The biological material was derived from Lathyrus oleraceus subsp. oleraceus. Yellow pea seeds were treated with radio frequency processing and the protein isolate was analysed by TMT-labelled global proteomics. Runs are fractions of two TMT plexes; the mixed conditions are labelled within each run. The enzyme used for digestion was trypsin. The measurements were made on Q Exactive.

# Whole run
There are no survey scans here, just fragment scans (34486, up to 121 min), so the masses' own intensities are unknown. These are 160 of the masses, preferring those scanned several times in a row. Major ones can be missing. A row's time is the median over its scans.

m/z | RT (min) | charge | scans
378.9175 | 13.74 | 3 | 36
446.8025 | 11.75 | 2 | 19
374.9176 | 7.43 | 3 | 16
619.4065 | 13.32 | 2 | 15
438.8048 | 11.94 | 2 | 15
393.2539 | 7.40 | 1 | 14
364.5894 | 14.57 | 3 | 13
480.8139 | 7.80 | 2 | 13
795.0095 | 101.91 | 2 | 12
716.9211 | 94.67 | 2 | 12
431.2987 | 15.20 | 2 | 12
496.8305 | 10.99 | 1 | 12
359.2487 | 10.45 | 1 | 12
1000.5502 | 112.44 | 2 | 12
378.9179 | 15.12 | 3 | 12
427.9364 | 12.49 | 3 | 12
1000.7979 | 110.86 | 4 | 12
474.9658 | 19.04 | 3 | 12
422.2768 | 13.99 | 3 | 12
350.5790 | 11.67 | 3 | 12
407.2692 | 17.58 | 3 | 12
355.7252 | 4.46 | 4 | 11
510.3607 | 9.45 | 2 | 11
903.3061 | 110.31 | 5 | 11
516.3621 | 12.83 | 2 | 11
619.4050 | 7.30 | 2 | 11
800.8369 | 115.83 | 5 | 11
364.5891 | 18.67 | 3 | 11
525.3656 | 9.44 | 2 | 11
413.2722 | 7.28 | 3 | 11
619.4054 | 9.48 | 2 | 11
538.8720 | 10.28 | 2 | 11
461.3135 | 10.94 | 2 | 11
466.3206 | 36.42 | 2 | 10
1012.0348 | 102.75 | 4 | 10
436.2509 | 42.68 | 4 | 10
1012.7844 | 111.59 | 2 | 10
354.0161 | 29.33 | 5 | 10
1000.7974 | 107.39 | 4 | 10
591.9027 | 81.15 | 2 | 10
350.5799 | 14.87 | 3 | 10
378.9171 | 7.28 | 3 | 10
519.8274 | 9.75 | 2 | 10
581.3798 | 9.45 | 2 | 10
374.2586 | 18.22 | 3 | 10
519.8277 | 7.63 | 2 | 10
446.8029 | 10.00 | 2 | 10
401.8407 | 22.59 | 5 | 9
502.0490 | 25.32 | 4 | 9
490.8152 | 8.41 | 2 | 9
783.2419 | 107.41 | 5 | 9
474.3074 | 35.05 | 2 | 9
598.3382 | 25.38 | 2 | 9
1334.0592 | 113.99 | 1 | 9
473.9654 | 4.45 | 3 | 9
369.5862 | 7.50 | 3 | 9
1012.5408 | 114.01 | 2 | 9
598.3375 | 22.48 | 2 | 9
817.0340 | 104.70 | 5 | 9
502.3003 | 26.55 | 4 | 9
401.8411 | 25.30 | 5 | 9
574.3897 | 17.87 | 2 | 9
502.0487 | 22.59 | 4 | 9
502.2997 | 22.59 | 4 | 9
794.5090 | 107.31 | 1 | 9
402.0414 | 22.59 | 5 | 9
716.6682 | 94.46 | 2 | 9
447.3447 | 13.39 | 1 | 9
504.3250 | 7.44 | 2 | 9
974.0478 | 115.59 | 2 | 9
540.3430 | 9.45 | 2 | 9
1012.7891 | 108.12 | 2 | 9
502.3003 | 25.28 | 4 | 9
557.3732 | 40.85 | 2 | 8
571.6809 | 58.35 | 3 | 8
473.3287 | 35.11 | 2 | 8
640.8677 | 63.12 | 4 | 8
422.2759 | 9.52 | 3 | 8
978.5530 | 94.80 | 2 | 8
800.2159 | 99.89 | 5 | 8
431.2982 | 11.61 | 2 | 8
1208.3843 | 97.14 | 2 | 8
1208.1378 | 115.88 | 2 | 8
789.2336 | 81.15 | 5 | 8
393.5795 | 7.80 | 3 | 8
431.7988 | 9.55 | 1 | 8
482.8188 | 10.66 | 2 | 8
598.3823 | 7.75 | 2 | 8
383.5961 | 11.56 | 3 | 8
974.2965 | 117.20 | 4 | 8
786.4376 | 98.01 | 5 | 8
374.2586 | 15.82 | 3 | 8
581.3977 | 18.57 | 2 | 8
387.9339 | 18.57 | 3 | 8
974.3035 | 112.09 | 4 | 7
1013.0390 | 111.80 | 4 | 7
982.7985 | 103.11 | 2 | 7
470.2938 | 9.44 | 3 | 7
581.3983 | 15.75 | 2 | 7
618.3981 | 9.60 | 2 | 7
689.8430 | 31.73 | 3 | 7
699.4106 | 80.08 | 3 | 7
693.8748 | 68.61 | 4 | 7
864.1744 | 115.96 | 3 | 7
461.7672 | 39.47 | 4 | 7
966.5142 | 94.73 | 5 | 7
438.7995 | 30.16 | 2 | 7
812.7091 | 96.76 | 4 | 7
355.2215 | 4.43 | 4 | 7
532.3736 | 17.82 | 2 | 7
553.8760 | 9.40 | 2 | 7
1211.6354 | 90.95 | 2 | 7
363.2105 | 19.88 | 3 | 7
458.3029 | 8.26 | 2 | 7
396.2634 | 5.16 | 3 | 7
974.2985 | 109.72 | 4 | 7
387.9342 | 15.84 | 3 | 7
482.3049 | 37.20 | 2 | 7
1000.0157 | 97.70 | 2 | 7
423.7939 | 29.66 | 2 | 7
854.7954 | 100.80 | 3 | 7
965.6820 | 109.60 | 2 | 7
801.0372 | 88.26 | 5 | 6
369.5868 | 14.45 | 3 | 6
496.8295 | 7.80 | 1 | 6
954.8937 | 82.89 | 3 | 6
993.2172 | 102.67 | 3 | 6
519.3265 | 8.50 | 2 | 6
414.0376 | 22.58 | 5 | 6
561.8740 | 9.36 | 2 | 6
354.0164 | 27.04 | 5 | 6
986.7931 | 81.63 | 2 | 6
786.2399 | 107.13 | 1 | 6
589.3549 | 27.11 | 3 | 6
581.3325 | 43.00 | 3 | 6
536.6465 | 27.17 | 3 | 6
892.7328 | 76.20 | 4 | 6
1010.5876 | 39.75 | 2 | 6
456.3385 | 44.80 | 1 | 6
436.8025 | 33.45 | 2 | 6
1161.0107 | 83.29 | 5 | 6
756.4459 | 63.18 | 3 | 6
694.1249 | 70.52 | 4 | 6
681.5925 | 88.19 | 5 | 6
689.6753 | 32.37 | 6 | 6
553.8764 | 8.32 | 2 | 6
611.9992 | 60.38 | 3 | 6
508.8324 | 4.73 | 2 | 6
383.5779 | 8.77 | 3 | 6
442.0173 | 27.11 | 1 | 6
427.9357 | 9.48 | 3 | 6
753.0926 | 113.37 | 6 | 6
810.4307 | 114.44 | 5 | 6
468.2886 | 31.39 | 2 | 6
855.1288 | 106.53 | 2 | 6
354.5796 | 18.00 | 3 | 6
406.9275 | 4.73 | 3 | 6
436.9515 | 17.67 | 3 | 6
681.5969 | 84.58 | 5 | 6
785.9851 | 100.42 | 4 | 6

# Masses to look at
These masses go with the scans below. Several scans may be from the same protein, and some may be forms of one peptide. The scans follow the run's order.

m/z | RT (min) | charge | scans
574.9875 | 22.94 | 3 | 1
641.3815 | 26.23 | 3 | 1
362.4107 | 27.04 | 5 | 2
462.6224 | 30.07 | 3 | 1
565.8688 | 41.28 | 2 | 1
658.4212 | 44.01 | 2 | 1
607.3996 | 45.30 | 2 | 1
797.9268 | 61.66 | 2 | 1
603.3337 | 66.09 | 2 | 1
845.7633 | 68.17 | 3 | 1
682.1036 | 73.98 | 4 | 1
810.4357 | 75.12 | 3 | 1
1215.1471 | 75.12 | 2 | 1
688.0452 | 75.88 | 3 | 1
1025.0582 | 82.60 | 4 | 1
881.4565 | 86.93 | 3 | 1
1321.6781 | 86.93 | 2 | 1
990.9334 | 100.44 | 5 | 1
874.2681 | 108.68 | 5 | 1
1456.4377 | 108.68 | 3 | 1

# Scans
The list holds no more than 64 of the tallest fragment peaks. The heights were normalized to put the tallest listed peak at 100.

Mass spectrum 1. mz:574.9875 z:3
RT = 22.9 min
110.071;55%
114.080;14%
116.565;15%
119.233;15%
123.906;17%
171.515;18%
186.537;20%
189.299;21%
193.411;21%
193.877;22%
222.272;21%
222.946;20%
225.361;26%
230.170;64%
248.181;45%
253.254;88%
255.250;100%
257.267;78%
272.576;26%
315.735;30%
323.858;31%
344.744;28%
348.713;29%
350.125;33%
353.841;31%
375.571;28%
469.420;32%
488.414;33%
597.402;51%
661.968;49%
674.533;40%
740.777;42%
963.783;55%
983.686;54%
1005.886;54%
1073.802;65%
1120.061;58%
Suggested sequence: unknown

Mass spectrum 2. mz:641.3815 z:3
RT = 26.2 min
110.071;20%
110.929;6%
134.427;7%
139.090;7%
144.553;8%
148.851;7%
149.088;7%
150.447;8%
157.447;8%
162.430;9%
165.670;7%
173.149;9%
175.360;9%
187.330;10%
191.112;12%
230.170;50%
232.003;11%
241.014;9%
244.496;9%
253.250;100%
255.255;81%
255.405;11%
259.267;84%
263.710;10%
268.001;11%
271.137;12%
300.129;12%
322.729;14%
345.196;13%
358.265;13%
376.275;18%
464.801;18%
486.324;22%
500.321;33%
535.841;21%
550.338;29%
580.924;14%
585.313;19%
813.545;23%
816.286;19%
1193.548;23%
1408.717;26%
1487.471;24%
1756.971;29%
Suggested sequence: (tmt)-K(tmt)GVGAGAASSQSSK(tmt) [0.85]
Source protein: C3H1-type domain-containing protein (KIW84_072187, A0A9D4ZX36)
Interpreted peaks:
110.071;20% unassigned
110.929;6% unassigned
134.427;7% unassigned
139.090;7% unassigned
144.553;8% unassigned
148.851;7% unassigned
149.088;7% unassigned
150.447;8% unassigned
157.447;8% unassigned
162.430;9% unassigned
165.670;7% unassigned
173.149;9% unassigned
175.360;9% unassigned
187.330;10% unassigned
191.112;12% unassigned
230.170;50% tag ion
232.003;11% unassigned
241.014;9% unassigned
244.496;9% unassigned
253.250;100% unassigned
255.255;81% unassigned
255.405;11% unassigned
259.267;84% unassigned
263.710;10% unassigned
268.001;11% unassigned
271.137;12% unassigned
300.129;12% unassigned
322.729;14% b(2)++
345.196;13% unassigned
358.265;13% y(1)-H2O
376.275;18% y(1)
464.801;18% b(6)++
486.324;22% unassigned
500.321;33% b(7)++
535.841;21% b(8)++
550.338;29% y(3)
580.924;14% unassigned
585.313;19% unassigned
813.545;23% unassigned
816.286;19% unassigned
1193.548;23% unassigned
1408.717;26% unassigned
1487.471;24% unassigned
1756.971;29% unassigned

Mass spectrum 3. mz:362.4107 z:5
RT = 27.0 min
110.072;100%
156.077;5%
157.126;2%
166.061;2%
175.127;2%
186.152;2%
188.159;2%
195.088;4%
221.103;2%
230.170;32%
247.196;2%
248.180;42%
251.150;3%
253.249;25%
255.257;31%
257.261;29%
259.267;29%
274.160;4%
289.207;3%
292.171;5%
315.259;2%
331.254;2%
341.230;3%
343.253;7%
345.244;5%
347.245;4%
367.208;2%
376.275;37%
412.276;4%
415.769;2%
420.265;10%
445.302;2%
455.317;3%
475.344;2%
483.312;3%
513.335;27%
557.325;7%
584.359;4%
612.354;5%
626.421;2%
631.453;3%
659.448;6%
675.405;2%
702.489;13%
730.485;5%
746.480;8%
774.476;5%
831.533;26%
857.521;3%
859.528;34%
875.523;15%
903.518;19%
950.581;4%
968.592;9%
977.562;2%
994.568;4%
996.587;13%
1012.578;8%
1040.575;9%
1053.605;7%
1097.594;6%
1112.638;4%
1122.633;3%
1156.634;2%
Suggested sequence: unknown

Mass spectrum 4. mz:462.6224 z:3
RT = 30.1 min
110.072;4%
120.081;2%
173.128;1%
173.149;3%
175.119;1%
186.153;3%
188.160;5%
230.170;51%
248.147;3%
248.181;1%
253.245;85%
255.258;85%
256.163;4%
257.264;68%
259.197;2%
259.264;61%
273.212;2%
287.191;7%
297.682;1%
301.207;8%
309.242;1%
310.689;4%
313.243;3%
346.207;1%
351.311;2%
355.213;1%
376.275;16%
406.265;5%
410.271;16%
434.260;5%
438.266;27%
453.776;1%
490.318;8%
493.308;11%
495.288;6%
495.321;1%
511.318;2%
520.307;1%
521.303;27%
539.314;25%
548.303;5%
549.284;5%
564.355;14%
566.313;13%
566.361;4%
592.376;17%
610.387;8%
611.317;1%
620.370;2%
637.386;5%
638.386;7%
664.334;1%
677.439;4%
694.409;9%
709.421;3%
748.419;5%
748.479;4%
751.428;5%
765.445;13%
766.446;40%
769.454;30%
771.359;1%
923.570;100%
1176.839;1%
Suggested sequence: (tmt)-AHTVALTSK(tmt) [0.99]
Source protein: RCC1-like domain-containing protein (KIW84_024599, A0A9D4YM00)
Interpreted peaks:
110.072;4% H immonium
120.081;2% unassigned
173.128;1% unassigned
173.149;3% unassigned
175.119;1% unassigned
186.153;3% unassigned
188.160;5% unassigned
230.170;51% tag ion
248.147;3% unassigned
248.181;1% unassigned
253.245;85% unassigned
255.258;85% unassigned
256.163;4% unassigned
257.264;68% unassigned
259.197;2% unassigned
259.264;61% unassigned
273.212;2% a(1)
287.191;7% unassigned
297.682;1% unassigned
301.207;8% b(1)
309.242;1% unassigned
310.689;4% b(4)-H2O++
313.243;3% unassigned
346.207;1% b(5)-H2O++
351.311;2% unassigned
355.213;1% b(5)++
376.275;16% y(1)
406.265;5% unassigned
410.271;16% a(2)
434.260;5% unassigned
438.266;27% b(2)
453.776;1% unassigned
490.318;8% unassigned
493.308;11% unassigned
495.288;6% unassigned
495.321;1% unassigned
511.318;2% a(3)
520.307;1% unassigned
521.303;27% b(3)-H2O
539.314;25% b(3)
548.303;5% unassigned
549.284;5% unassigned
564.355;14% y(3)
566.313;13% unassigned
566.361;4% unassigned
592.376;17% unassigned
610.387;8% a(4)
611.317;1% unassigned
620.370;2% b(4)-H2O
637.386;5% unassigned
638.386;7% b(4)
664.334;1% unassigned
677.439;4% y(4)
694.409;9% unassigned
709.421;3% b(5)
748.419;5% unassigned
748.479;4% y(5)
751.428;5% unassigned
765.445;13% unassigned
766.446;40% unassigned
769.454;30% unassigned
771.359;1% unassigned
923.570;100% unassigned
1176.839;1% unassigned

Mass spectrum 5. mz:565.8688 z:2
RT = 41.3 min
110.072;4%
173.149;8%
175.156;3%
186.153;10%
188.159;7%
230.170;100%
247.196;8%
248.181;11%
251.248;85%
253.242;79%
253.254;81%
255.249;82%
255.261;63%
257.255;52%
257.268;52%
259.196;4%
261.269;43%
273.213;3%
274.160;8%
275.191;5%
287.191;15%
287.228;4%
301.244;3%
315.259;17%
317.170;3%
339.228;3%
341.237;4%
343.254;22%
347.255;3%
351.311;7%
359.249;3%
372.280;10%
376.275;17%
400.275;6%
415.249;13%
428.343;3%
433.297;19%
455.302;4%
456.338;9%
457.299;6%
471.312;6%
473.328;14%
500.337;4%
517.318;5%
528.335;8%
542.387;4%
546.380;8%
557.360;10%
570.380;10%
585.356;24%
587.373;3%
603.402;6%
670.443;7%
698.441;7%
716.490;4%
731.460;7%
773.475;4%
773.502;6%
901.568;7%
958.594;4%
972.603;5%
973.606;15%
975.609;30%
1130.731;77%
Suggested sequence: (tmt)-GQLGLGK(tmt) [0.85]
Source protein: RCC1-like domain-containing protein (KIW84_024599, A0A9D4YM00)
Interpreted peaks:
110.072;4% unassigned
173.149;8% unassigned
175.156;3% unassigned
186.153;10% unassigned
188.159;7% unassigned
230.170;100% tag ion
247.196;8% unassigned
248.181;11% unassigned
251.248;85% unassigned
253.242;79% unassigned
253.254;81% unassigned
255.249;82% unassigned
255.261;63% unassigned
257.255;52% unassigned
257.268;52% unassigned
259.196;4% a(1)
261.269;43% unassigned
273.213;3% unassigned
274.160;8% unassigned
275.191;5% unassigned
287.191;15% b(1)
287.228;4% unassigned
301.244;3% unassigned
315.259;17% unassigned
317.170;3% unassigned
339.228;3% unassigned
341.237;4% unassigned
343.254;22% unassigned
347.255;3% unassigned
351.311;7% unassigned
359.249;3% y(1)-NH3
372.280;10% unassigned
376.275;17% y(1)
400.275;6% unassigned
415.249;13% b(2)
428.343;3% unassigned
433.297;19% y(2)
455.302;4% unassigned
456.338;9% unassigned
457.299;6% unassigned
471.312;6% unassigned
473.328;14% unassigned
500.337;4% a(3)
517.318;5% unassigned
528.335;8% b(3)
542.387;4% unassigned
546.380;8% y(3)
557.360;10% prec-NH3++
570.380;10% unassigned
585.356;24% b(4)
587.373;3% unassigned
603.402;6% y(4)
670.443;7% a(5)
698.441;7% b(5)
716.490;4% y(5)
731.460;7% unassigned
773.475;4% unassigned
773.502;6% unassigned
901.568;7% unassigned
958.594;4% unassigned
972.603;5% unassigned
973.606;15% unassigned
975.609;30% unassigned
1130.731;77% prec

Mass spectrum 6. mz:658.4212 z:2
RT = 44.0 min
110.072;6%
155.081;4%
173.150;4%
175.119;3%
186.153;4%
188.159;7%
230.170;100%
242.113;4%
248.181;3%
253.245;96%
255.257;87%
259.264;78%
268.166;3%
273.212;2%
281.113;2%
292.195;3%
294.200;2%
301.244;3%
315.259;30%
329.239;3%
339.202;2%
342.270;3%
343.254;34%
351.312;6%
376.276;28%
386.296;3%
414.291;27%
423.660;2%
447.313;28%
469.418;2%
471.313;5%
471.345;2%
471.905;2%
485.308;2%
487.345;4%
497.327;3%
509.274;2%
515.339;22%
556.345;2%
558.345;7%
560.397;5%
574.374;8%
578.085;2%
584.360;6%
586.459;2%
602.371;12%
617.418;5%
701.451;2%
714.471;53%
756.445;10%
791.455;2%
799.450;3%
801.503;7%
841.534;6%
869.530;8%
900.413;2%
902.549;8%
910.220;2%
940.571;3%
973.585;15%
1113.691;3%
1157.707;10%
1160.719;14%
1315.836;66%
Suggested sequence: (tmt)-IATSPGIAK(tmt) [0.99]
Source protein: Endoglucanase (KIW84_014684, A0A9D5GZR1)
Interpreted peaks:
110.072;6% unassigned
155.081;4% unassigned
173.150;4% unassigned
175.119;3% unassigned
186.153;4% unassigned
188.159;7% unassigned
230.170;100% tag ion
242.113;4% internal SPG
248.181;3% unassigned
253.245;96% unassigned
255.257;87% unassigned
259.264;78% unassigned
268.166;3% internal PGI
273.212;2% unassigned
281.113;2% unassigned
292.195;3% unassigned
294.200;2% unassigned
301.244;3% unassigned
315.259;30% a(1)
329.239;3% unassigned
339.202;2% internal PGIA
342.270;3% unassigned
343.254;34% b(1)
351.312;6% unassigned
376.276;28% y(1)
386.296;3% a(2)
414.291;27% b(2)
423.660;2% unassigned
447.313;28% y(2)
469.418;2% unassigned
471.313;5% unassigned
471.345;2% unassigned
471.905;2% unassigned
485.308;2% unassigned
487.345;4% a(3)
497.327;3% b(3)-H2O
509.274;2% unassigned
515.339;22% b(3)
556.345;2% unassigned
558.345;7% unassigned
560.397;5% y(3)
574.374;8% a(4)
578.085;2% unassigned
584.360;6% b(4)-H2O
586.459;2% unassigned
602.371;12% b(4)
617.418;5% y(4)
701.451;2% unassigned
714.471;53% y(5)
756.445;10% b(6)
791.455;2% unassigned
799.450;3% unassigned
801.503;7% y(6)
841.534;6% a(7)
869.530;8% b(7)
900.413;2% unassigned
902.549;8% y(7)
910.220;2% unassigned
940.571;3% b(8)
973.585;15% y(8)
1113.691;3% unassigned
1157.707;10% unassigned
1160.719;14% unassigned
1315.836;66% prec

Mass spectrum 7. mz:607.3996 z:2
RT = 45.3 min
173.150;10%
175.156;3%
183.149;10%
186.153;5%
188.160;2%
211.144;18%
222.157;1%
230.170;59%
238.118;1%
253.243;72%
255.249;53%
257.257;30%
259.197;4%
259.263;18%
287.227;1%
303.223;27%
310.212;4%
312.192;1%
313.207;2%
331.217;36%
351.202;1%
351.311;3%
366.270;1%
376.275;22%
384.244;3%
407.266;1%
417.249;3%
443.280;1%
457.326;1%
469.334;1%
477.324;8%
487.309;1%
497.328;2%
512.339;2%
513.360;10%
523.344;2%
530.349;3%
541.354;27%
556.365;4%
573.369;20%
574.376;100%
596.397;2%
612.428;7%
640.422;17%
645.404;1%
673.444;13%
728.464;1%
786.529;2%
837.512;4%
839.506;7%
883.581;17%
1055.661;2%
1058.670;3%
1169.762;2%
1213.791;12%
Suggested sequence: (tmt)-TPISIPK(tmt) [0.50]; or (tmt)-TLPPSLK(tmt) [0.05]
Source protein: Uncharacterized protein (KIW84_042199, A0A9D4XDR4), if the peptide is right
Interpreted peaks for the first candidate:
173.150;10% unassigned
175.156;3% unassigned
183.149;10% unassigned
186.153;5% unassigned
188.160;2% unassigned
211.144;18% unassigned
222.157;1% unassigned
230.170;59% tag ion
238.118;1% unassigned
253.243;72% unassigned
255.249;53% unassigned
257.257;30% unassigned
259.197;4% unassigned
259.263;18% unassigned
287.227;1% unassigned
303.223;27% a(1)
310.212;4% unassigned
312.192;1% unassigned
313.207;2% unassigned
331.217;36% b(1)
351.202;1% unassigned
351.311;3% unassigned
366.270;1% unassigned
376.275;22% y(1)
384.244;3% unassigned
407.266;1% unassigned
417.249;3% unassigned
443.280;1% unassigned
457.326;1% unassigned
469.334;1% unassigned
477.324;8% unassigned
487.309;1% unassigned
497.328;2% unassigned
512.339;2% unassigned
513.360;10% a(3)
523.344;2% b(3)-H2O
530.349;3% unassigned
541.354;27% b(3)
556.365;4% unassigned
573.369;20% unassigned
574.376;100% unassigned
596.397;2% unassigned
612.428;7% unassigned
640.422;17% unassigned
645.404;1% unassigned
673.444;13% y(4)
728.464;1% unassigned
786.529;2% y(5)
837.512;4% unassigned
839.506;7% unassigned
883.581;17% y(6)
1055.661;2% unassigned
1058.670;3% unassigned
1169.762;2% unassigned
1213.791;12% prec

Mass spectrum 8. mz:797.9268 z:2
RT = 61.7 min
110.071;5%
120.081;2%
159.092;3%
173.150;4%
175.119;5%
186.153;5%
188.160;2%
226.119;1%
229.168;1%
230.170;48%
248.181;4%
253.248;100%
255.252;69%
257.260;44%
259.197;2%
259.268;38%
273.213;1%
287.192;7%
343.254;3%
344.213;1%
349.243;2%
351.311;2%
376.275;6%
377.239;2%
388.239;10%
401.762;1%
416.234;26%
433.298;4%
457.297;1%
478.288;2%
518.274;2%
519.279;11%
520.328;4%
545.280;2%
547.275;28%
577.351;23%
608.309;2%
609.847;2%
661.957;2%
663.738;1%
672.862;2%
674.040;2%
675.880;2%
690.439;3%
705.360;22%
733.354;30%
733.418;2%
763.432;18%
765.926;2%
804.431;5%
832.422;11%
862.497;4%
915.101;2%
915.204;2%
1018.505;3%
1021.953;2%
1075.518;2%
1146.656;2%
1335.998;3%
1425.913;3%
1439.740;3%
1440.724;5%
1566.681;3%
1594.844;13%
Suggested sequence: (tmt)-GEMWVWGSGK(tmt) [0.99]
Source protein: RCC1-like domain-containing protein (KIW84_024599, A0A9D4YM00)
Interpreted peaks:
110.071;5% unassigned
120.081;2% unassigned
159.092;3% W immonium
173.150;4% unassigned
175.119;5% unassigned
186.153;5% unassigned
188.160;2% unassigned
226.119;1% unassigned
229.168;1% unassigned
230.170;48% tag ion
248.181;4% unassigned
253.248;100% unassigned
255.252;69% unassigned
257.260;44% unassigned
259.197;2% a(1)
259.268;38% unassigned
273.213;1% unassigned
287.192;7% b(1)
343.254;3% unassigned
344.213;1% unassigned
349.243;2% unassigned
351.311;2% unassigned
376.275;6% y(1)
377.239;2% unassigned
388.239;10% a(2)
401.762;1% unassigned
416.234;26% b(2)
433.298;4% y(2)
457.297;1% unassigned
478.288;2% unassigned
518.274;2% unassigned
519.279;11% a(3)
520.328;4% y(3)
545.280;2% unassigned
547.275;28% b(3)
577.351;23% y(4)
608.309;2% unassigned
609.847;2% unassigned
661.957;2% unassigned
663.738;1% unassigned
672.862;2% unassigned
674.040;2% unassigned
675.880;2% unassigned
690.439;3% unassigned
705.360;22% a(4)
733.354;30% b(4)
733.418;2% unassigned
763.432;18% y(5)
765.926;2% unassigned
804.431;5% a(5)
832.422;11% b(5)
862.497;4% y(6)
915.101;2% unassigned
915.204;2% unassigned
1018.505;3% b(6)
1021.953;2% unassigned
1075.518;2% b(7)
1146.656;2% unassigned
1335.998;3% unassigned
1425.913;3% unassigned
1439.740;3% unassigned
1440.724;5% unassigned
1566.681;3% unassigned
1594.844;13% prec

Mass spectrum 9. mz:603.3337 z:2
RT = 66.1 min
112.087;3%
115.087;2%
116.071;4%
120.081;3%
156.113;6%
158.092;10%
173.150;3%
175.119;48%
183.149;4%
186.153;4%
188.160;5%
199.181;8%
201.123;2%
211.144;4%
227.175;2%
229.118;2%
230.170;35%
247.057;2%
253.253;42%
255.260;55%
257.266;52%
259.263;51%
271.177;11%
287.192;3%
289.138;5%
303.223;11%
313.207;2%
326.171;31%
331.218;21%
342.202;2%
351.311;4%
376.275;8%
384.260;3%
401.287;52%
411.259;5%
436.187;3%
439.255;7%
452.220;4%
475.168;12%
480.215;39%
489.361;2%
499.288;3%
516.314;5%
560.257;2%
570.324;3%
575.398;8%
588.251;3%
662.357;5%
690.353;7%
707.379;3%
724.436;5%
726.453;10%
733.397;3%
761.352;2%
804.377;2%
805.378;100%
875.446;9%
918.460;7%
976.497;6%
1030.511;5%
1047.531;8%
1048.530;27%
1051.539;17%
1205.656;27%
Suggested sequence: [+229.1629]-TC[+45.9877]PLDIIR [0.90]
Source protein: Uncharacterized protein (KIW84_051073, A0A9D5ADD6)
Interpreted peaks:
112.087;3% R-NH3 immonium
115.087;2% unassigned
116.071;4% unassigned
120.081;3% unassigned
156.113;6% unassigned
158.092;10% y(1)-NH3
173.150;3% unassigned
175.119;48% y(1)
183.149;4% internal PL-CO
186.153;4% unassigned
188.160;5% unassigned
199.181;8% internal II-CO
201.123;2% internal LD-CO
211.144;4% internal PL
227.175;2% internal II
229.118;2% internal LD
230.170;35% tag ion
247.057;2% internal C[+45.9877]P
253.253;42% unassigned
255.260;55% unassigned
257.266;52% unassigned
259.263;51% unassigned
271.177;11% y(2)-NH3
287.192;3% unassigned
289.138;5% unassigned
303.223;11% a(1)
313.207;2% unassigned
326.171;31% internal PLD
331.218;21% b(1)
342.202;2% internal LDI
351.311;4% unassigned
376.275;8% unassigned
384.260;3% y(3)-NH3
401.287;52% y(3)
411.259;5% unassigned
436.187;3% unassigned
439.255;7% internal PLDI
452.220;4% a(2)
475.168;12% internal C[+45.9877]PLD
480.215;39% b(2)
489.361;2% unassigned
499.288;3% y(4)-NH3
516.314;5% y(4)
560.257;2% unassigned
570.324;3% unassigned
575.398;8% unassigned
588.251;3% unassigned
662.357;5% a(4)
690.353;7% b(4)
707.379;3% unassigned
724.436;5% unassigned
726.453;10% y(6)
733.397;3% unassigned
761.352;2% unassigned
804.377;2% unassigned
805.378;100% b(5)
875.446;9% y(7)
918.460;7% b(6)
976.497;6% unassigned
1030.511;5% unassigned
1047.531;8% unassigned
1048.530;27% unassigned
1051.539;17% unassigned
1205.656;27% prec

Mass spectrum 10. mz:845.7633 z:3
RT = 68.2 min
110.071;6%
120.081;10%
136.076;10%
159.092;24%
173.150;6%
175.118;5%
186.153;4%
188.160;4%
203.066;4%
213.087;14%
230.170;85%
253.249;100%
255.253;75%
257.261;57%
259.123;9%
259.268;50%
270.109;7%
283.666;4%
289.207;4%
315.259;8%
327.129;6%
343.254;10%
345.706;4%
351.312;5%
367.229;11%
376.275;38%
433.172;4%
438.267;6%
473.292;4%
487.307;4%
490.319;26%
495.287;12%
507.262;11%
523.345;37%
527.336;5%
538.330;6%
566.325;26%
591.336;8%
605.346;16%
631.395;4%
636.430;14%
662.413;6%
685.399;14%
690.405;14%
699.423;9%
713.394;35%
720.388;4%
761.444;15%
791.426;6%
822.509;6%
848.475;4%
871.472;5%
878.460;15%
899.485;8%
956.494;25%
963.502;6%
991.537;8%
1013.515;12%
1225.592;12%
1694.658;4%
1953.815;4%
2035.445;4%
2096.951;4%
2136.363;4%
Suggested sequence: (tmt)-HAGAFWGGPDYGVLSWDNK(tmt) [0.99]
Source protein: Endoglucanase (KIW84_014684, A0A9D5GZR1)
Interpreted peaks:
110.071;6% H immonium
120.081;10% F immonium
136.076;10% Y immonium
159.092;24% W immonium
173.150;6% unassigned
175.118;5% unassigned
186.153;4% unassigned
188.160;4% unassigned
203.066;4% unassigned
213.087;14% unassigned
230.170;85% tag ion
253.249;100% unassigned
255.253;75% unassigned
257.261;57% unassigned
259.123;9% unassigned
259.268;50% unassigned
270.109;7% internal GPD
283.666;4% b(4)++
289.207;4% unassigned
315.259;8% unassigned
327.129;6% internal GGPD
343.254;10% unassigned
345.706;4% unassigned
351.312;5% unassigned
367.229;11% b(1)
376.275;38% y(1)
433.172;4% internal GPDY
438.267;6% b(2)
473.292;4% y(2)-NH3
487.307;4% unassigned
490.319;26% y(2)
495.287;12% b(3)
507.262;11% b(8)++
523.345;37% unassigned
527.336;5% unassigned
538.330;6% a(4)
566.325;26% b(4)
591.336;8% unassigned
605.346;16% y(3)
631.395;4% unassigned
636.430;14% unassigned
662.413;6% unassigned
685.399;14% a(5)
690.405;14% unassigned
699.423;9% unassigned
713.394;35% b(5)
720.388;4% unassigned
761.444;15% unassigned
791.426;6% y(4)
822.509;6% unassigned
848.475;4% unassigned
871.472;5% unassigned
878.460;15% y(5)
899.485;8% unassigned
956.494;25% b(7)
963.502;6% unassigned
991.537;8% y(6)
1013.515;12% b(8)
1225.592;12% b(10)
1694.658;4% unassigned
1953.815;4% unassigned
2035.445;4% unassigned
2096.951;4% unassigned
2136.363;4% unassigned

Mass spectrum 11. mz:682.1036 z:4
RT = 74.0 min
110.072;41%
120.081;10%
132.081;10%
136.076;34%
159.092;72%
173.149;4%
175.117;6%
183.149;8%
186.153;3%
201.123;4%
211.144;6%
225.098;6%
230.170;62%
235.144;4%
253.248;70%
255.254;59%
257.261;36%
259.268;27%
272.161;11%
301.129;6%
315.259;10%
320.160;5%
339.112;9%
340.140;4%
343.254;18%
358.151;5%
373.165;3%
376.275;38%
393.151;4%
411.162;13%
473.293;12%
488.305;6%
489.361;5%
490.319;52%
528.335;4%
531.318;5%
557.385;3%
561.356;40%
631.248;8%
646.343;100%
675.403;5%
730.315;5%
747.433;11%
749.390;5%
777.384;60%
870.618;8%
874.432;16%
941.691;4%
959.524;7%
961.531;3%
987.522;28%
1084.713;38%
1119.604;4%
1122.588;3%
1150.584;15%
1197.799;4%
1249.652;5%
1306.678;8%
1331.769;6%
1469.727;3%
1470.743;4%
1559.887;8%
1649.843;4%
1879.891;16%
Suggested sequence: (tmt)-IMGDMPIYVGYHSADVWANK(tmt) [0.99]
Source protein: 4-alpha-glucanotransferase (KIW84_052095, A0A9D5ABI3)
Interpreted peaks:
110.072;41% H immonium
120.081;10% unassigned
132.081;10% unassigned
136.076;34% Y immonium
159.092;72% W immonium
173.149;4% unassigned
175.117;6% unassigned
183.149;8% internal PI-CO
186.153;3% unassigned
201.123;4% unassigned
211.144;6% internal PI
225.098;6% internal HS
230.170;62% tag ion
235.144;4% unassigned
253.248;70% unassigned
255.254;59% unassigned
257.261;36% unassigned
259.268;27% unassigned
272.161;11% unassigned
301.129;6% internal YH
315.259;10% a(1)
320.160;5% internal YVG
339.112;9% unassigned
340.140;4% unassigned
343.254;18% b(1)
358.151;5% internal GYH
373.165;3% unassigned
376.275;38% y(1)
393.151;4% unassigned
411.162;13% internal HSAD
473.293;12% y(2)-NH3
488.305;6% unassigned
489.361;5% unassigned
490.319;52% y(2)
528.335;4% unassigned
531.318;5% b(3)
557.385;3% unassigned
561.356;40% y(3)
631.248;8% unassigned
646.343;100% b(4)
675.403;5% unassigned
730.315;5% unassigned
747.433;11% y(4)
749.390;5% a(5)
777.384;60% b(5)
870.618;8% unassigned
874.432;16% b(6)
941.691;4% unassigned
959.524;7% a(7)
961.531;3% y(6)
987.522;28% b(7)
1084.713;38% unassigned
1119.604;4% y(8)
1122.588;3% a(8)
1150.584;15% b(8)
1197.799;4% unassigned
1249.652;5% b(9)
1306.678;8% b(10)
1331.769;6% unassigned
1469.727;3% b(11)
1470.743;4% b(11) 13C
1559.887;8% unassigned
1649.843;4% unassigned
1879.891;16% b(15)

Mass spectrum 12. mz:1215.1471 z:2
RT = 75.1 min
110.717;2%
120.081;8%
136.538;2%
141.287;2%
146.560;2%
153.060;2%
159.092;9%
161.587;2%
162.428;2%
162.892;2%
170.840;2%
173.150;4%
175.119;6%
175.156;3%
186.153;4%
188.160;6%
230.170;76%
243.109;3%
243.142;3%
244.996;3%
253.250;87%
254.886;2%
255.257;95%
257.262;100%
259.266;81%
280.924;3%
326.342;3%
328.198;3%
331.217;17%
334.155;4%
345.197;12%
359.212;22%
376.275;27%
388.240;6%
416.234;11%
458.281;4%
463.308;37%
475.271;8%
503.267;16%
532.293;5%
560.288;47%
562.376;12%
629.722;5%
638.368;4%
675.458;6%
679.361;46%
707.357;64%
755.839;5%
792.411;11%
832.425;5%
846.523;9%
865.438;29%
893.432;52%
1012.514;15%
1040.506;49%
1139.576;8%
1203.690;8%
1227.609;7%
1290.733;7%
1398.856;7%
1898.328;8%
Suggested sequence: (tmt)-EGSGFWFVSTGGAAGNLVSK(tmt) [0.99]
Source protein: Uncharacterized protein (KIW84_051073, A0A9D5ADD6)
Interpreted peaks:
110.717;2% unassigned
120.081;8% F immonium
136.538;2% unassigned
141.287;2% unassigned
146.560;2% unassigned
153.060;2% unassigned
159.092;9% W immonium
161.587;2% unassigned
162.428;2% unassigned
162.892;2% unassigned
170.840;2% unassigned
173.150;4% unassigned
175.119;6% unassigned
175.156;3% unassigned
186.153;4% unassigned
188.160;6% unassigned
230.170;76% tag ion
243.109;3% internal AGN
243.142;3% unassigned
244.996;3% unassigned
253.250;87% unassigned
254.886;2% unassigned
255.257;95% unassigned
257.262;100% unassigned
259.266;81% unassigned
280.924;3% unassigned
326.342;3% unassigned
328.198;3% unassigned
331.217;17% a(1)
334.155;4% unassigned
345.197;12% unassigned
359.212;22% b(1)
376.275;27% y(1)
388.240;6% a(2)
416.234;11% b(2)
458.281;4% unassigned
463.308;37% y(2)
475.271;8% a(3)
503.267;16% b(3)
532.293;5% a(4)
560.288;47% b(4)
562.376;12% y(3)
629.722;5% unassigned
638.368;4% unassigned
675.458;6% y(4)
679.361;46% a(5)
707.357;64% b(5)
755.839;5% unassigned
792.411;11% unassigned
832.425;5% unassigned
846.523;9% y(6)
865.438;29% a(6)
893.432;52% b(6)
1012.514;15% a(7)
1040.506;49% b(7)
1139.576;8% b(8)
1203.690;8% y(11)
1227.609;7% unassigned
1290.733;7% y(12)
1398.856;7% unassigned
1898.328;8% unassigned

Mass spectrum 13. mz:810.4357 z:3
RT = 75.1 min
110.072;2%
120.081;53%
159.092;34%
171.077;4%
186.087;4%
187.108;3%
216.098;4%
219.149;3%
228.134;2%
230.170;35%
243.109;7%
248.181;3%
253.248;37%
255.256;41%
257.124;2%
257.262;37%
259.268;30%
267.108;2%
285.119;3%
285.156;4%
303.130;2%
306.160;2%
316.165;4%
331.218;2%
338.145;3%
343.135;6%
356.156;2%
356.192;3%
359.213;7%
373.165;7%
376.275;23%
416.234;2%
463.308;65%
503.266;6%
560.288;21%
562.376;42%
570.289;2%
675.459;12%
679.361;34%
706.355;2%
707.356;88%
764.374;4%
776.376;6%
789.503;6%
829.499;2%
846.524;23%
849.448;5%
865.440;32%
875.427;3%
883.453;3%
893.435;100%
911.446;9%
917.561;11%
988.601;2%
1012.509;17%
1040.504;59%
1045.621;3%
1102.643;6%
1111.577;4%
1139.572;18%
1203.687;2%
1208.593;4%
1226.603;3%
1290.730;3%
Same neutral mass as scan 12, at another charge and at about the same time. Recurring here: scan 12's b(8), y(1), y(2), y(3), y(4), y(6), y(11) and y(12).
Suggested sequence: (tmt)-EGSGFWFVSTGGAAGNLVSK(tmt) [0.99]
Source protein: Uncharacterized protein (KIW84_051073, A0A9D5ADD6)
Interpreted peaks:
110.072;2% unassigned
120.081;53% F immonium
159.092;34% W immonium
171.077;4% unassigned
186.087;4% internal GGA
187.108;3% internal VS
216.098;4% internal TGG
219.149;3% unassigned
228.134;2% internal NL
230.170;35% tag ion
243.109;7% internal AGN
248.181;3% unassigned
253.248;37% unassigned
255.256;41% unassigned
257.124;2% internal GGAA
257.262;37% unassigned
259.268;30% unassigned
267.108;2% unassigned
285.119;3% unassigned
285.156;4% internal GNL
303.130;2% internal STGG
306.160;2% unassigned
316.165;4% unassigned
331.218;2% a(1)
338.145;3% unassigned
343.135;6% unassigned
356.156;2% unassigned
356.192;3% internal AGNL
359.213;7% b(1)
373.165;7% unassigned
376.275;23% y(1)
416.234;2% b(2)
463.308;65% y(2)
503.266;6% b(3)
560.288;21% b(4)
562.376;42% y(3)
570.289;2% unassigned
675.459;12% y(4)
679.361;34% a(5)
706.355;2% unassigned
707.356;88% b(5)
764.374;4% unassigned
776.376;6% unassigned
789.503;6% y(5)
829.499;2% y(6)-NH3
846.524;23% y(6)
849.448;5% unassigned
865.440;32% a(6)
875.427;3% b(6)-H2O
883.453;3% unassigned
893.435;100% b(6)
911.446;9% unassigned
917.561;11% y(7)
988.601;2% y(8)
1012.509;17% a(7)
1040.504;59% b(7)
1045.621;3% y(9)
1102.643;6% y(10)
1111.577;4% a(8)
1139.572;18% b(8)
1203.687;2% y(11)
1208.593;4% b(9)-H2O
1226.603;3% b(9)
1290.730;3% y(12)

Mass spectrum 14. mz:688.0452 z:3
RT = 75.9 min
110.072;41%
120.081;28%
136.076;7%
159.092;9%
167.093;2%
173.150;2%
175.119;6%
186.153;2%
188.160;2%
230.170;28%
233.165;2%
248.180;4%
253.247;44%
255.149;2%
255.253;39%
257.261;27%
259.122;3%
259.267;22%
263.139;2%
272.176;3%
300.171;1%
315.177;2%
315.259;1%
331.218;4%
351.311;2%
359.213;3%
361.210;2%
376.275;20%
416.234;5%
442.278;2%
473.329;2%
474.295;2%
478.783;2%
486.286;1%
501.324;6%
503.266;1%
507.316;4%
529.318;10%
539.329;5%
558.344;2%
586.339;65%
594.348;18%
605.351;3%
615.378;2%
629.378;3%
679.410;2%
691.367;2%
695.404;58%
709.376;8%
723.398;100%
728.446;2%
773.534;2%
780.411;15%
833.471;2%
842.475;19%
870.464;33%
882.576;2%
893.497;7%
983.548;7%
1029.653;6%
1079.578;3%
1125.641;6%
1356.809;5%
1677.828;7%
Suggested sequence: (tmt)-EGLGHFLWLADSMK(tmt) [0.99]
Source protein: Cyclase-like protein 2 (KIW84_065897, A0A9D4WE86)
Interpreted peaks:
110.072;41% H immonium
120.081;28% F immonium
136.076;7% unassigned
159.092;9% W immonium
167.093;2% unassigned
173.150;2% unassigned
175.119;6% unassigned
186.153;2% unassigned
188.160;2% unassigned
230.170;28% tag ion
233.165;2% unassigned
248.180;4% unassigned
253.247;44% unassigned
255.149;2% unassigned
255.253;39% unassigned
257.261;27% unassigned
259.122;3% unassigned
259.267;22% unassigned
263.139;2% unassigned
272.176;3% internal LW-CO
300.171;1% internal LW
315.177;2% unassigned
315.259;1% unassigned
331.218;4% a(1)
351.311;2% unassigned
359.213;3% b(1)
361.210;2% unassigned
376.275;20% y(1)
416.234;5% b(2)
442.278;2% unassigned
473.329;2% unassigned
474.295;2% unassigned
478.783;2% unassigned
486.286;1% unassigned
501.324;6% a(3)
503.266;1% unassigned
507.316;4% y(2)
529.318;10% b(3)
539.329;5% unassigned
558.344;2% a(4)
586.339;65% b(4)
594.348;18% y(3)
605.351;3% unassigned
615.378;2% unassigned
629.378;3% unassigned
679.410;2% unassigned
691.367;2% y(4)-H2O
695.404;58% a(5)
709.376;8% y(4)
723.398;100% b(5)
728.446;2% unassigned
773.534;2% unassigned
780.411;15% y(5)
833.471;2% unassigned
842.475;19% a(6)
870.464;33% b(6)
882.576;2% unassigned
893.497;7% y(6)
983.548;7% b(7)
1029.653;6% unassigned
1079.578;3% y(7)
1125.641;6% unassigned
1356.809;5% unassigned
1677.828;7% unassigned

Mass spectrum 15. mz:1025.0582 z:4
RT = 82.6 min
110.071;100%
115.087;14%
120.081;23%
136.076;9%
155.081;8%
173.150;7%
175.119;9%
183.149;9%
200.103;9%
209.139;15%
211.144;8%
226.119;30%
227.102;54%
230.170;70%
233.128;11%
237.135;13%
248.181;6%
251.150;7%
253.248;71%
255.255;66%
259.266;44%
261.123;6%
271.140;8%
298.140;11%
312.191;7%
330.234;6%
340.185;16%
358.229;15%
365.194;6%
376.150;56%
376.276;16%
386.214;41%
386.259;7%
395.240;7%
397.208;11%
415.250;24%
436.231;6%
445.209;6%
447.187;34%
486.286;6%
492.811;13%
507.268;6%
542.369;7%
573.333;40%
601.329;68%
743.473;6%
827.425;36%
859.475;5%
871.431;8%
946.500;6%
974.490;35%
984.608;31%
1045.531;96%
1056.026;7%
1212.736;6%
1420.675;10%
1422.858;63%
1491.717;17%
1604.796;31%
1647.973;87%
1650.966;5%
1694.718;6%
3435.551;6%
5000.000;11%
Suggested sequence: (tmt)-QGWPEFAPYDAIHVGAAAPEIPQPLIDQLK(tmt)PGGR [0.99]
Source protein: protein-L-isoaspartate(D-aspartate) O-methyltransferase (KIW84_041946, A0A9D5APZ7)
Interpreted peaks:
110.071;100% H immonium
115.087;14% unassigned
120.081;23% F immonium
136.076;9% Y immonium
155.081;8% internal PG
173.150;7% unassigned
175.119;9% y(1)
183.149;9% internal IP-CO
200.103;9% internal GAA
209.139;15% internal HV-CO
211.144;8% internal IP
226.119;30% internal PQ
227.102;54% internal PE
230.170;70% tag ion
233.128;11% internal PY-CO
237.135;13% internal HV
248.181;6% unassigned
251.150;7% internal IH
253.248;71% unassigned
255.255;66% unassigned
259.266;44% unassigned
261.123;6% internal PY
271.140;8% internal GAAA
298.140;11% internal APE
312.191;7% unassigned
330.234;6% a(1)
340.185;16% internal PEI
358.229;15% b(1)
365.194;6% internal HVGA
376.150;56% internal PYD
376.276;16% unassigned
386.214;41% y(4)
386.259;7% unassigned
395.240;7% unassigned
397.208;11% unassigned
415.250;24% b(2)
436.231;6% unassigned
445.209;6% internal PEFA
447.187;34% internal APYD
486.286;6% unassigned
492.811;13% y(7)++
507.268;6% unassigned
542.369;7% unassigned
573.333;40% a(3)
601.329;68% b(3)
743.473;6% y(5)
827.425;36% b(5)
859.475;5% unassigned
871.431;8% b(13)++
946.500;6% a(6)
974.490;35% b(6)
984.608;31% y(7)
1045.531;96% b(7)
1056.026;7% b(18)++
1212.736;6% y(9)
1420.675;10% b(10)
1422.858;63% y(11)
1491.717;17% b(11)
1604.796;31% b(12)
1647.973;87% y(13)
1650.966;5% unassigned
1694.718;6% unassigned
3435.551;6% unassigned
5000.000;11% unassigned

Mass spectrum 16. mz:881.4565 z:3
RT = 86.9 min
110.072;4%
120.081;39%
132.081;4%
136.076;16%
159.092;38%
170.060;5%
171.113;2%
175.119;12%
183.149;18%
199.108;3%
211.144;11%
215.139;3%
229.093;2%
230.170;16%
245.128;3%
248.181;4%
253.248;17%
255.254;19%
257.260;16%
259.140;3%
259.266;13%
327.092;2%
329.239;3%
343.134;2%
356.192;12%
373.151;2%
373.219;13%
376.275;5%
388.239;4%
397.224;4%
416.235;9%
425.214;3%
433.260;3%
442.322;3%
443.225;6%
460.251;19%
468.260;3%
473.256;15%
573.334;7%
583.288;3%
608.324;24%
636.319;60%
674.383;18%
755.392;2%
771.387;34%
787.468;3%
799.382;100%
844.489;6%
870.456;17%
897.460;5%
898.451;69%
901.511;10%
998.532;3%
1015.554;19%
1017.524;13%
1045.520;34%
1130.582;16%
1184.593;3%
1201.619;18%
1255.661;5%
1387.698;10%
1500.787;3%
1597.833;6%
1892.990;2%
Suggested sequence: (tmt)-GEGYYVFPLWADNGGITLSPTR [0.99]
Source protein: Uncharacterized protein (KIW84_051073, A0A9D5ADD6)
Interpreted peaks:
110.072;4% unassigned
120.081;39% F immonium
132.081;4% unassigned
136.076;16% Y immonium
159.092;38% W immonium
170.060;5% unassigned
171.113;2% internal GI
175.119;12% y(1)
183.149;18% internal PL-CO
199.108;3% internal PT
211.144;11% internal PL
215.139;3% internal IT
229.093;2% internal NGG
230.170;16% tag ion
245.128;3% internal FP
248.181;4% unassigned
253.248;17% unassigned
255.254;19% unassigned
257.260;16% unassigned
259.140;3% y(2)-NH3
259.266;13% unassigned
327.092;2% unassigned
329.239;3% unassigned
343.134;2% unassigned
356.192;12% y(3)-NH3
373.151;2% internal WAD
373.219;13% y(3)
376.275;5% unassigned
388.239;4% a(2)
397.224;4% internal PLW
416.235;9% b(2)
425.214;3% unassigned
433.260;3% unassigned
442.322;3% unassigned
443.225;6% y(4)-NH3
460.251;19% y(4)
468.260;3% internal PLWA
473.256;15% b(3)
573.334;7% y(5)
583.288;3% internal PLWAD
608.324;24% a(4)
636.319;60% b(4)
674.383;18% y(6)
755.392;2% unassigned
771.387;34% a(5)
787.468;3% y(7)
799.382;100% b(5)
844.489;6% y(8)
870.456;17% a(6)
897.460;5% unassigned
898.451;69% b(6)
901.511;10% y(9)
998.532;3% y(10)-NH3
1015.554;19% y(10)
1017.524;13% a(7)
1045.520;34% b(7)
1130.582;16% y(11)
1184.593;3% y(12)-NH3
1201.619;18% y(12)
1255.661;5% b(9)
1387.698;10% y(13)
1500.787;3% y(14)
1597.833;6% y(15)
1892.990;2% unassigned

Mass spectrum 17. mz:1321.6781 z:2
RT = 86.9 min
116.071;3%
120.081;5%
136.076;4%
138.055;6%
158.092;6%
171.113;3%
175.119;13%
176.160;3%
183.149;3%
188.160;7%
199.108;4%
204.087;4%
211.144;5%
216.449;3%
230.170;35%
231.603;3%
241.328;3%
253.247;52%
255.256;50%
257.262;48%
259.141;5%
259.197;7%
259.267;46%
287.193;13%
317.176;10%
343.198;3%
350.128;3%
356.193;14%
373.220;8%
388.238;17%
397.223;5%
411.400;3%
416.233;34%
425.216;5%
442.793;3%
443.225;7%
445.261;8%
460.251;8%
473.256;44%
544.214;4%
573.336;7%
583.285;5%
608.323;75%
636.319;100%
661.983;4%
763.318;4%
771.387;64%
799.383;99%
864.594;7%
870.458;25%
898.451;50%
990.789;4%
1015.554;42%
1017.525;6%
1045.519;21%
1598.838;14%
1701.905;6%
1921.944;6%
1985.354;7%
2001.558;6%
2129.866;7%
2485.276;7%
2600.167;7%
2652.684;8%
Same neutral mass as scan 16, in a different charge state and at about the same time. Shared peaks include scan 16's b(5), b(6), b(7), y(1), y(3), y(4), y(5) and y(10).
Suggested sequence: (tmt)-GEGYYVFPLWADNGGITLSPTR [0.99]
Source protein: Uncharacterized protein (KIW84_051073, A0A9D5ADD6)
Interpreted peaks:
116.071;3% unassigned
120.081;5% F immonium
136.076;4% Y immonium
138.055;6% unassigned
158.092;6% y(1)-NH3
171.113;3% internal GI
175.119;13% y(1)
176.160;3% unassigned
183.149;3% internal PL-CO
188.160;7% unassigned
199.108;4% internal PT
204.087;4% unassigned
211.144;5% internal PL
216.449;3% unassigned
230.170;35% tag ion
231.603;3% unassigned
241.328;3% unassigned
253.247;52% unassigned
255.256;50% unassigned
257.262;48% unassigned
259.141;5% y(2)-NH3
259.197;7% a(1)
259.267;46% unassigned
287.193;13% b(1)
317.176;10% unassigned
343.198;3% unassigned
350.128;3% unassigned
356.193;14% y(3)-NH3
373.220;8% y(3)
388.238;17% a(2)
397.223;5% internal PLW
411.400;3% unassigned
416.233;34% b(2)
425.216;5% unassigned
442.793;3% unassigned
443.225;7% y(4)-NH3
445.261;8% a(3)
460.251;8% y(4)
473.256;44% b(3)
544.214;4% unassigned
573.336;7% y(5)
583.285;5% internal PLWAD
608.323;75% a(4)
636.319;100% b(4)
661.983;4% unassigned
763.318;4% unassigned
771.387;64% a(5)
799.383;99% b(5)
864.594;7% unassigned
870.458;25% a(6)
898.451;50% b(6)
990.789;4% unassigned
1015.554;42% y(10)
1017.525;6% a(7)
1045.519;21% b(7)
1598.838;14% unassigned
1701.905;6% unassigned
1921.944;6% unassigned
1985.354;7% unassigned
2001.558;6% unassigned
2129.866;7% unassigned
2485.276;7% unassigned
2600.167;7% unassigned
2652.684;8% unassigned

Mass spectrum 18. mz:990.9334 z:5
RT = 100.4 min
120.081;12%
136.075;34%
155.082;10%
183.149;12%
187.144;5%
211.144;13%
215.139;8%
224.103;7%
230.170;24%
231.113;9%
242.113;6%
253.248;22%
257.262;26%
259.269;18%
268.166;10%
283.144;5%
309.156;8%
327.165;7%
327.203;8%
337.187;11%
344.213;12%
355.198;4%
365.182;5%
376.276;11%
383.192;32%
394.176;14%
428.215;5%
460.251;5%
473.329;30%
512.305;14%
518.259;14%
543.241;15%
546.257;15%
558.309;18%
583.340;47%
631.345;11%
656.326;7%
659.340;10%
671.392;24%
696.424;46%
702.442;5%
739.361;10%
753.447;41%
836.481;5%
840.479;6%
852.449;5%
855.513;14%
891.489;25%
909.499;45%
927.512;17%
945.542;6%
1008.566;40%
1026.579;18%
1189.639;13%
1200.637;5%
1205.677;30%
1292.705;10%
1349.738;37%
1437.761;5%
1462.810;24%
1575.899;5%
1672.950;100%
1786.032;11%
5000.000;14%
Suggested sequence: [+229.1629]-NPAALGSSVYFTAPGLDYIPTQTDLTIEIPILGSPC[+45.9877]K[+229.1629]EPK[+229.1629] [0.90]
Source protein: Uncharacterized protein (KIW84_051073, A0A9D5ADD6)
Interpreted peaks:
120.081;12% F immonium
136.075;34% Y immonium
155.082;10% internal PG
183.149;12% internal IP-CO
187.144;5% internal LT-CO
211.144;13% internal IP
215.139;8% internal LT
224.103;7% internal GSP-H2O
230.170;24% tag ion
231.113;9% unassigned
242.113;6% internal GSP
253.248;22% unassigned
257.262;26% unassigned
259.269;18% unassigned
268.166;10% internal PGL
283.144;5% unassigned
309.156;8% internal PTQ-H2O
327.165;7% internal PTQ
327.203;8% unassigned
337.187;11% unassigned
344.213;12% b(1)
355.198;4% internal LGSP
365.182;5% unassigned
376.276;11% y(1)
383.192;32% internal PGLD
394.176;14% unassigned
428.215;5% internal PTQT
460.251;5% unassigned
473.329;30% y(2)
512.305;14% b(3)
518.259;14% unassigned
543.241;15% internal PTQTD
546.257;15% internal PGLDY
558.309;18% unassigned
583.340;47% b(4)
631.345;11% unassigned
656.326;7% internal PTQTDL
659.340;10% internal PGLDYI
671.392;24% unassigned
696.424;46% b(5)
702.442;5% unassigned
739.361;10% unassigned
753.447;41% b(6)
836.481;5% unassigned
840.479;6% b(7)
852.449;5% unassigned
855.513;14% unassigned
891.489;25% unassigned
909.499;45% b(8)-H2O
927.512;17% b(8)
945.542;6% unassigned
1008.566;40% b(9)-H2O
1026.579;18% b(9)
1189.639;13% b(10)
1200.637;5% unassigned
1205.677;30% y(6)
1292.705;10% y(7)
1349.738;37% y(8)
1437.761;5% b(12)
1462.810;24% y(9)
1575.899;5% y(10)
1672.950;100% y(11)
1786.032;11% y(12)
5000.000;14% unassigned

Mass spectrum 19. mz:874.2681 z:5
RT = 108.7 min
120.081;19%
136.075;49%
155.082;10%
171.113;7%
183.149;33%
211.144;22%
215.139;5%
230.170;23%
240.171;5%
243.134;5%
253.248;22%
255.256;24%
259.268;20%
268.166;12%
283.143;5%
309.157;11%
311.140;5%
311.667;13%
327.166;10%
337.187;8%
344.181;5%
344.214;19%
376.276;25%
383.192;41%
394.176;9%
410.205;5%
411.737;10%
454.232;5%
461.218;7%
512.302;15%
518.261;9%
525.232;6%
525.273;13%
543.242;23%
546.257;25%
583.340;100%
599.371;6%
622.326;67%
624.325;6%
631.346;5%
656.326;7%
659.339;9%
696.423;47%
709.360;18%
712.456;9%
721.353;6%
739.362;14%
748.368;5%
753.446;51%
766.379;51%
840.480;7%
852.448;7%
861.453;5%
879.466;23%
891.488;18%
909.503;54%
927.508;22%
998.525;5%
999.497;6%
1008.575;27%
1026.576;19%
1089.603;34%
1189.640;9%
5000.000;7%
Against scan 18, the neutral mass is about 583.33 Da lighter. Shared peaks include scan 18's b(4), b(5), b(6), b(7), b(8), b(9), b(10) and y(1). Shifted by that mass: scan 18's y(9) to 879.466 (y(6) here), y(11) to 1089.603 (y(8) here).
Suggested sequence: [+229.1629]-NPAALGSSVYFTAPGLDYIPTQTDLTIEIPILGSPC[+45.9877]K[+229.1629] [0.90]
Source protein: Uncharacterized protein (KIW84_051073, A0A9D5ADD6)
Interpreted peaks:
120.081;19% F immonium
136.075;49% Y immonium
155.082;10% internal PG
171.113;7% internal LG
183.149;33% internal IP-CO
211.144;22% internal IP
215.139;5% internal LT
230.170;23% tag ion
240.171;5% unassigned
243.134;5% internal IE
253.248;22% unassigned
255.256;24% unassigned
259.268;20% unassigned
268.166;12% internal PGL
283.143;5% internal YF-CO
309.157;11% internal PTQ-H2O
311.140;5% internal YF
311.667;13% y(3)++
327.166;10% internal PTQ
337.187;8% unassigned
344.181;5% internal TIE
344.214;19% b(1)
376.276;25% y(1)
383.192;41% internal PGLD
394.176;9% unassigned
410.205;5% internal VYF
411.737;10% unassigned
454.232;5% unassigned
461.218;7% unassigned
512.302;15% b(3)
518.261;9% unassigned
525.232;6% unassigned
525.273;13% y(2)
543.242;23% internal PTQTD
546.257;25% internal PGLDY
583.340;100% b(4)
599.371;6% unassigned
622.326;67% y(3)
624.325;6% unassigned
631.346;5% unassigned
656.326;7% internal PTQTDL
659.339;9% internal PGLDYI
696.423;47% b(5)
709.360;18% y(4)
712.456;9% unassigned
721.353;6% unassigned
739.362;14% unassigned
748.368;5% y(5)-H2O
753.446;51% b(6)
766.379;51% y(5)
840.480;7% b(7)
852.448;7% unassigned
861.453;5% y(6)-H2O
879.466;23% y(6)
891.488;18% unassigned
909.503;54% b(8)-H2O
927.508;22% b(8)
998.525;5% unassigned
999.497;6% unassigned
1008.575;27% b(9)-H2O
1026.576;19% b(9)
1089.603;34% y(8)
1189.640;9% b(10)
5000.000;7% unassigned

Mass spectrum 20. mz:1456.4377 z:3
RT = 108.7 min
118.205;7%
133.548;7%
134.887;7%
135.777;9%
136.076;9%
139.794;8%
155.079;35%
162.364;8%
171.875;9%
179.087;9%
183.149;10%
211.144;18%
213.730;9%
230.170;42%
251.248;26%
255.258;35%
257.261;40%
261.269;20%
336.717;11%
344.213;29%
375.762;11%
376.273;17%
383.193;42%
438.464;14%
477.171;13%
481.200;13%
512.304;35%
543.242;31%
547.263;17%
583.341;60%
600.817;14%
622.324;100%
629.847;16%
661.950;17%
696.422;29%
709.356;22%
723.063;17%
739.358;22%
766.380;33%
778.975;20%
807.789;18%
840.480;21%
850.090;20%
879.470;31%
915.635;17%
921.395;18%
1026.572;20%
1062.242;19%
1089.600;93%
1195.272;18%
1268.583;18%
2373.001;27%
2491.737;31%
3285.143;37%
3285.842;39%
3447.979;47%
Same neutral mass as scan 19, in a different charge state and at about the same time. Recurring here: scan 19's b(7), b(9), y(1), y(3), y(4), y(5), y(6) and y(8).
Suggested sequence: [+229.1629]-NPAALGSSVYFTAPGLDYIPTQTDLTIEIPILGSPC[+45.9877]K[+229.1629] [0.90]
Source protein: Uncharacterized protein (KIW84_051073, A0A9D5ADD6)
Interpreted peaks:
118.205;7% unassigned
133.548;7% unassigned
134.887;7% unassigned
135.777;9% unassigned
136.076;9% Y immonium
139.794;8% unassigned
155.079;35% unassigned
162.364;8% unassigned
171.875;9% unassigned
179.087;9% unassigned
183.149;10% unassigned
211.144;18% unassigned
213.730;9% unassigned
230.170;42% tag ion
251.248;26% unassigned
255.258;35% unassigned
257.261;40% unassigned
261.269;20% unassigned
336.717;11% unassigned
344.213;29% b(1)
375.762;11% unassigned
376.273;17% y(1)
383.193;42% internal PGLD
438.464;14% unassigned
477.171;13% unassigned
481.200;13% unassigned
512.304;35% b(3)
543.242;31% internal PTQTD
547.263;17% unassigned
583.341;60% b(4)
600.817;14% unassigned
622.324;100% y(3)
629.847;16% unassigned
661.950;17% unassigned
696.422;29% b(5)
709.356;22% y(4)
723.063;17% unassigned
739.358;22% unassigned
766.380;33% y(5)
778.975;20% unassigned
807.789;18% unassigned
840.480;21% b(7)
850.090;20% unassigned
879.470;31% y(6)
915.635;17% unassigned
921.395;18% unassigned
1026.572;20% b(9)
1062.242;19% unassigned
1089.600;93% y(8)
1195.272;18% unassigned
1268.583;18% unassigned
2373.001;27% unassigned
2491.737;31% unassigned
3285.143;37% unassigned
3285.842;39% unassigned
3447.979;47% unassigned

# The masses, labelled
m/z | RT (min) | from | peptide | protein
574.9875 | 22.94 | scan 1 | no label | -
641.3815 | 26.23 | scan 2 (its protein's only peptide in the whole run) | (tmt)-K(tmt)GVGAGAASSQSSK(tmt) | C3H1-type domain-containing protein (A0A9D4ZX36) (rests on one peptide)
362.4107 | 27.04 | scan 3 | no label | -
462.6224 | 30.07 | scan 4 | (tmt)-AHTVALTSK(tmt) | RCC1-like domain-containing protein (A0A9D4YM00)
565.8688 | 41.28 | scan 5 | (tmt)-GQLGLGK(tmt) | RCC1-like domain-containing protein (A0A9D4YM00)
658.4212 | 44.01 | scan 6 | (tmt)-IATSPGIAK(tmt) | Endoglucanase (A0A9D5GZR1)
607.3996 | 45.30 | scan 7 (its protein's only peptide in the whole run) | (tmt)-TPISIPK(tmt) (only a guess) | Uncharacterized protein (A0A9D4XDR4), if the peptide is right (rests on one peptide)
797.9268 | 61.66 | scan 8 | (tmt)-GEMWVWGSGK(tmt) | RCC1-like domain-containing protein (A0A9D4YM00)
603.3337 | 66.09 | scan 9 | [+229.1629]-TC[+45.9877]PLDIIR | Uncharacterized protein (A0A9D5ADD6)
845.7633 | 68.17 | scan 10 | (tmt)-HAGAFWGGPDYGVLSWDNK(tmt) | Endoglucanase (A0A9D5GZR1)
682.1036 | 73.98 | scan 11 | (tmt)-IMGDMPIYVGYHSADVWANK(tmt) | 4-alpha-glucanotransferase (A0A9D5ABI3)
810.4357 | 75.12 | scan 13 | (tmt)-EGSGFWFVSTGGAAGNLVSK(tmt) | Uncharacterized protein (A0A9D5ADD6)
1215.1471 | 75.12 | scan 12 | (tmt)-EGSGFWFVSTGGAAGNLVSK(tmt) | Uncharacterized protein (A0A9D5ADD6)
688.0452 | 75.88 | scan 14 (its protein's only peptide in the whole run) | (tmt)-EGLGHFLWLADSMK(tmt) | Cyclase-like protein 2 (A0A9D4WE86) (rests on one peptide)
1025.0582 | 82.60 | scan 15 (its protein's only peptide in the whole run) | (tmt)-QGWPEFAPYDAIHVGAAAPEIPQPLIDQLK(tmt)PGGR | protein-L-isoaspartate(D-aspartate) O-methyltransferase (A0A9D5APZ7) (rests on one peptide)
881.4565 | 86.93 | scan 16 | (tmt)-GEGYYVFPLWADNGGITLSPTR | Uncharacterized protein (A0A9D5ADD6)
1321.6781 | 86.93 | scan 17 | (tmt)-GEGYYVFPLWADNGGITLSPTR | Uncharacterized protein (A0A9D5ADD6)
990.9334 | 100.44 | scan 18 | [+229.1629]-NPAALGSSVYFTAPGLDYIPTQTDLTIEIPILGSPC[+45.9877]K[+229.1629]EPK[+229.1629] | Uncharacterized protein (A0A9D5ADD6)
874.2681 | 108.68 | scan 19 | [+229.1629]-NPAALGSSVYFTAPGLDYIPTQTDLTIEIPILGSPC[+45.9877]K[+229.1629] | Uncharacterized protein (A0A9D5ADD6)
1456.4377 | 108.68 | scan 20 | [+229.1629]-NPAALGSSVYFTAPGLDYIPTQTDLTIEIPILGSPC[+45.9877]K[+229.1629] | Uncharacterized protein (A0A9D5ADD6)

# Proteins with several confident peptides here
- Scans 4, 5 and 8: 3 peptides of RCC1-like domain-containing protein (KIW84_024599, A0A9D4YM00). These scans cover residues 147-153 and 385-403 of its 445 residues.
- Scans 6 and 10: 2 peptides of Endoglucanase (KIW84_014684, A0A9D5GZR1). These scans cover residues 352-379 of its 620 residues.
- Scans 9, 12, 13, 16, 17, 18, 19 and 20: 5 peptides of Uncharacterized protein (KIW84_051073, A0A9D5ADD6). These scans cover residues 41-62, 65-112 and 119-138 of its 208 residues.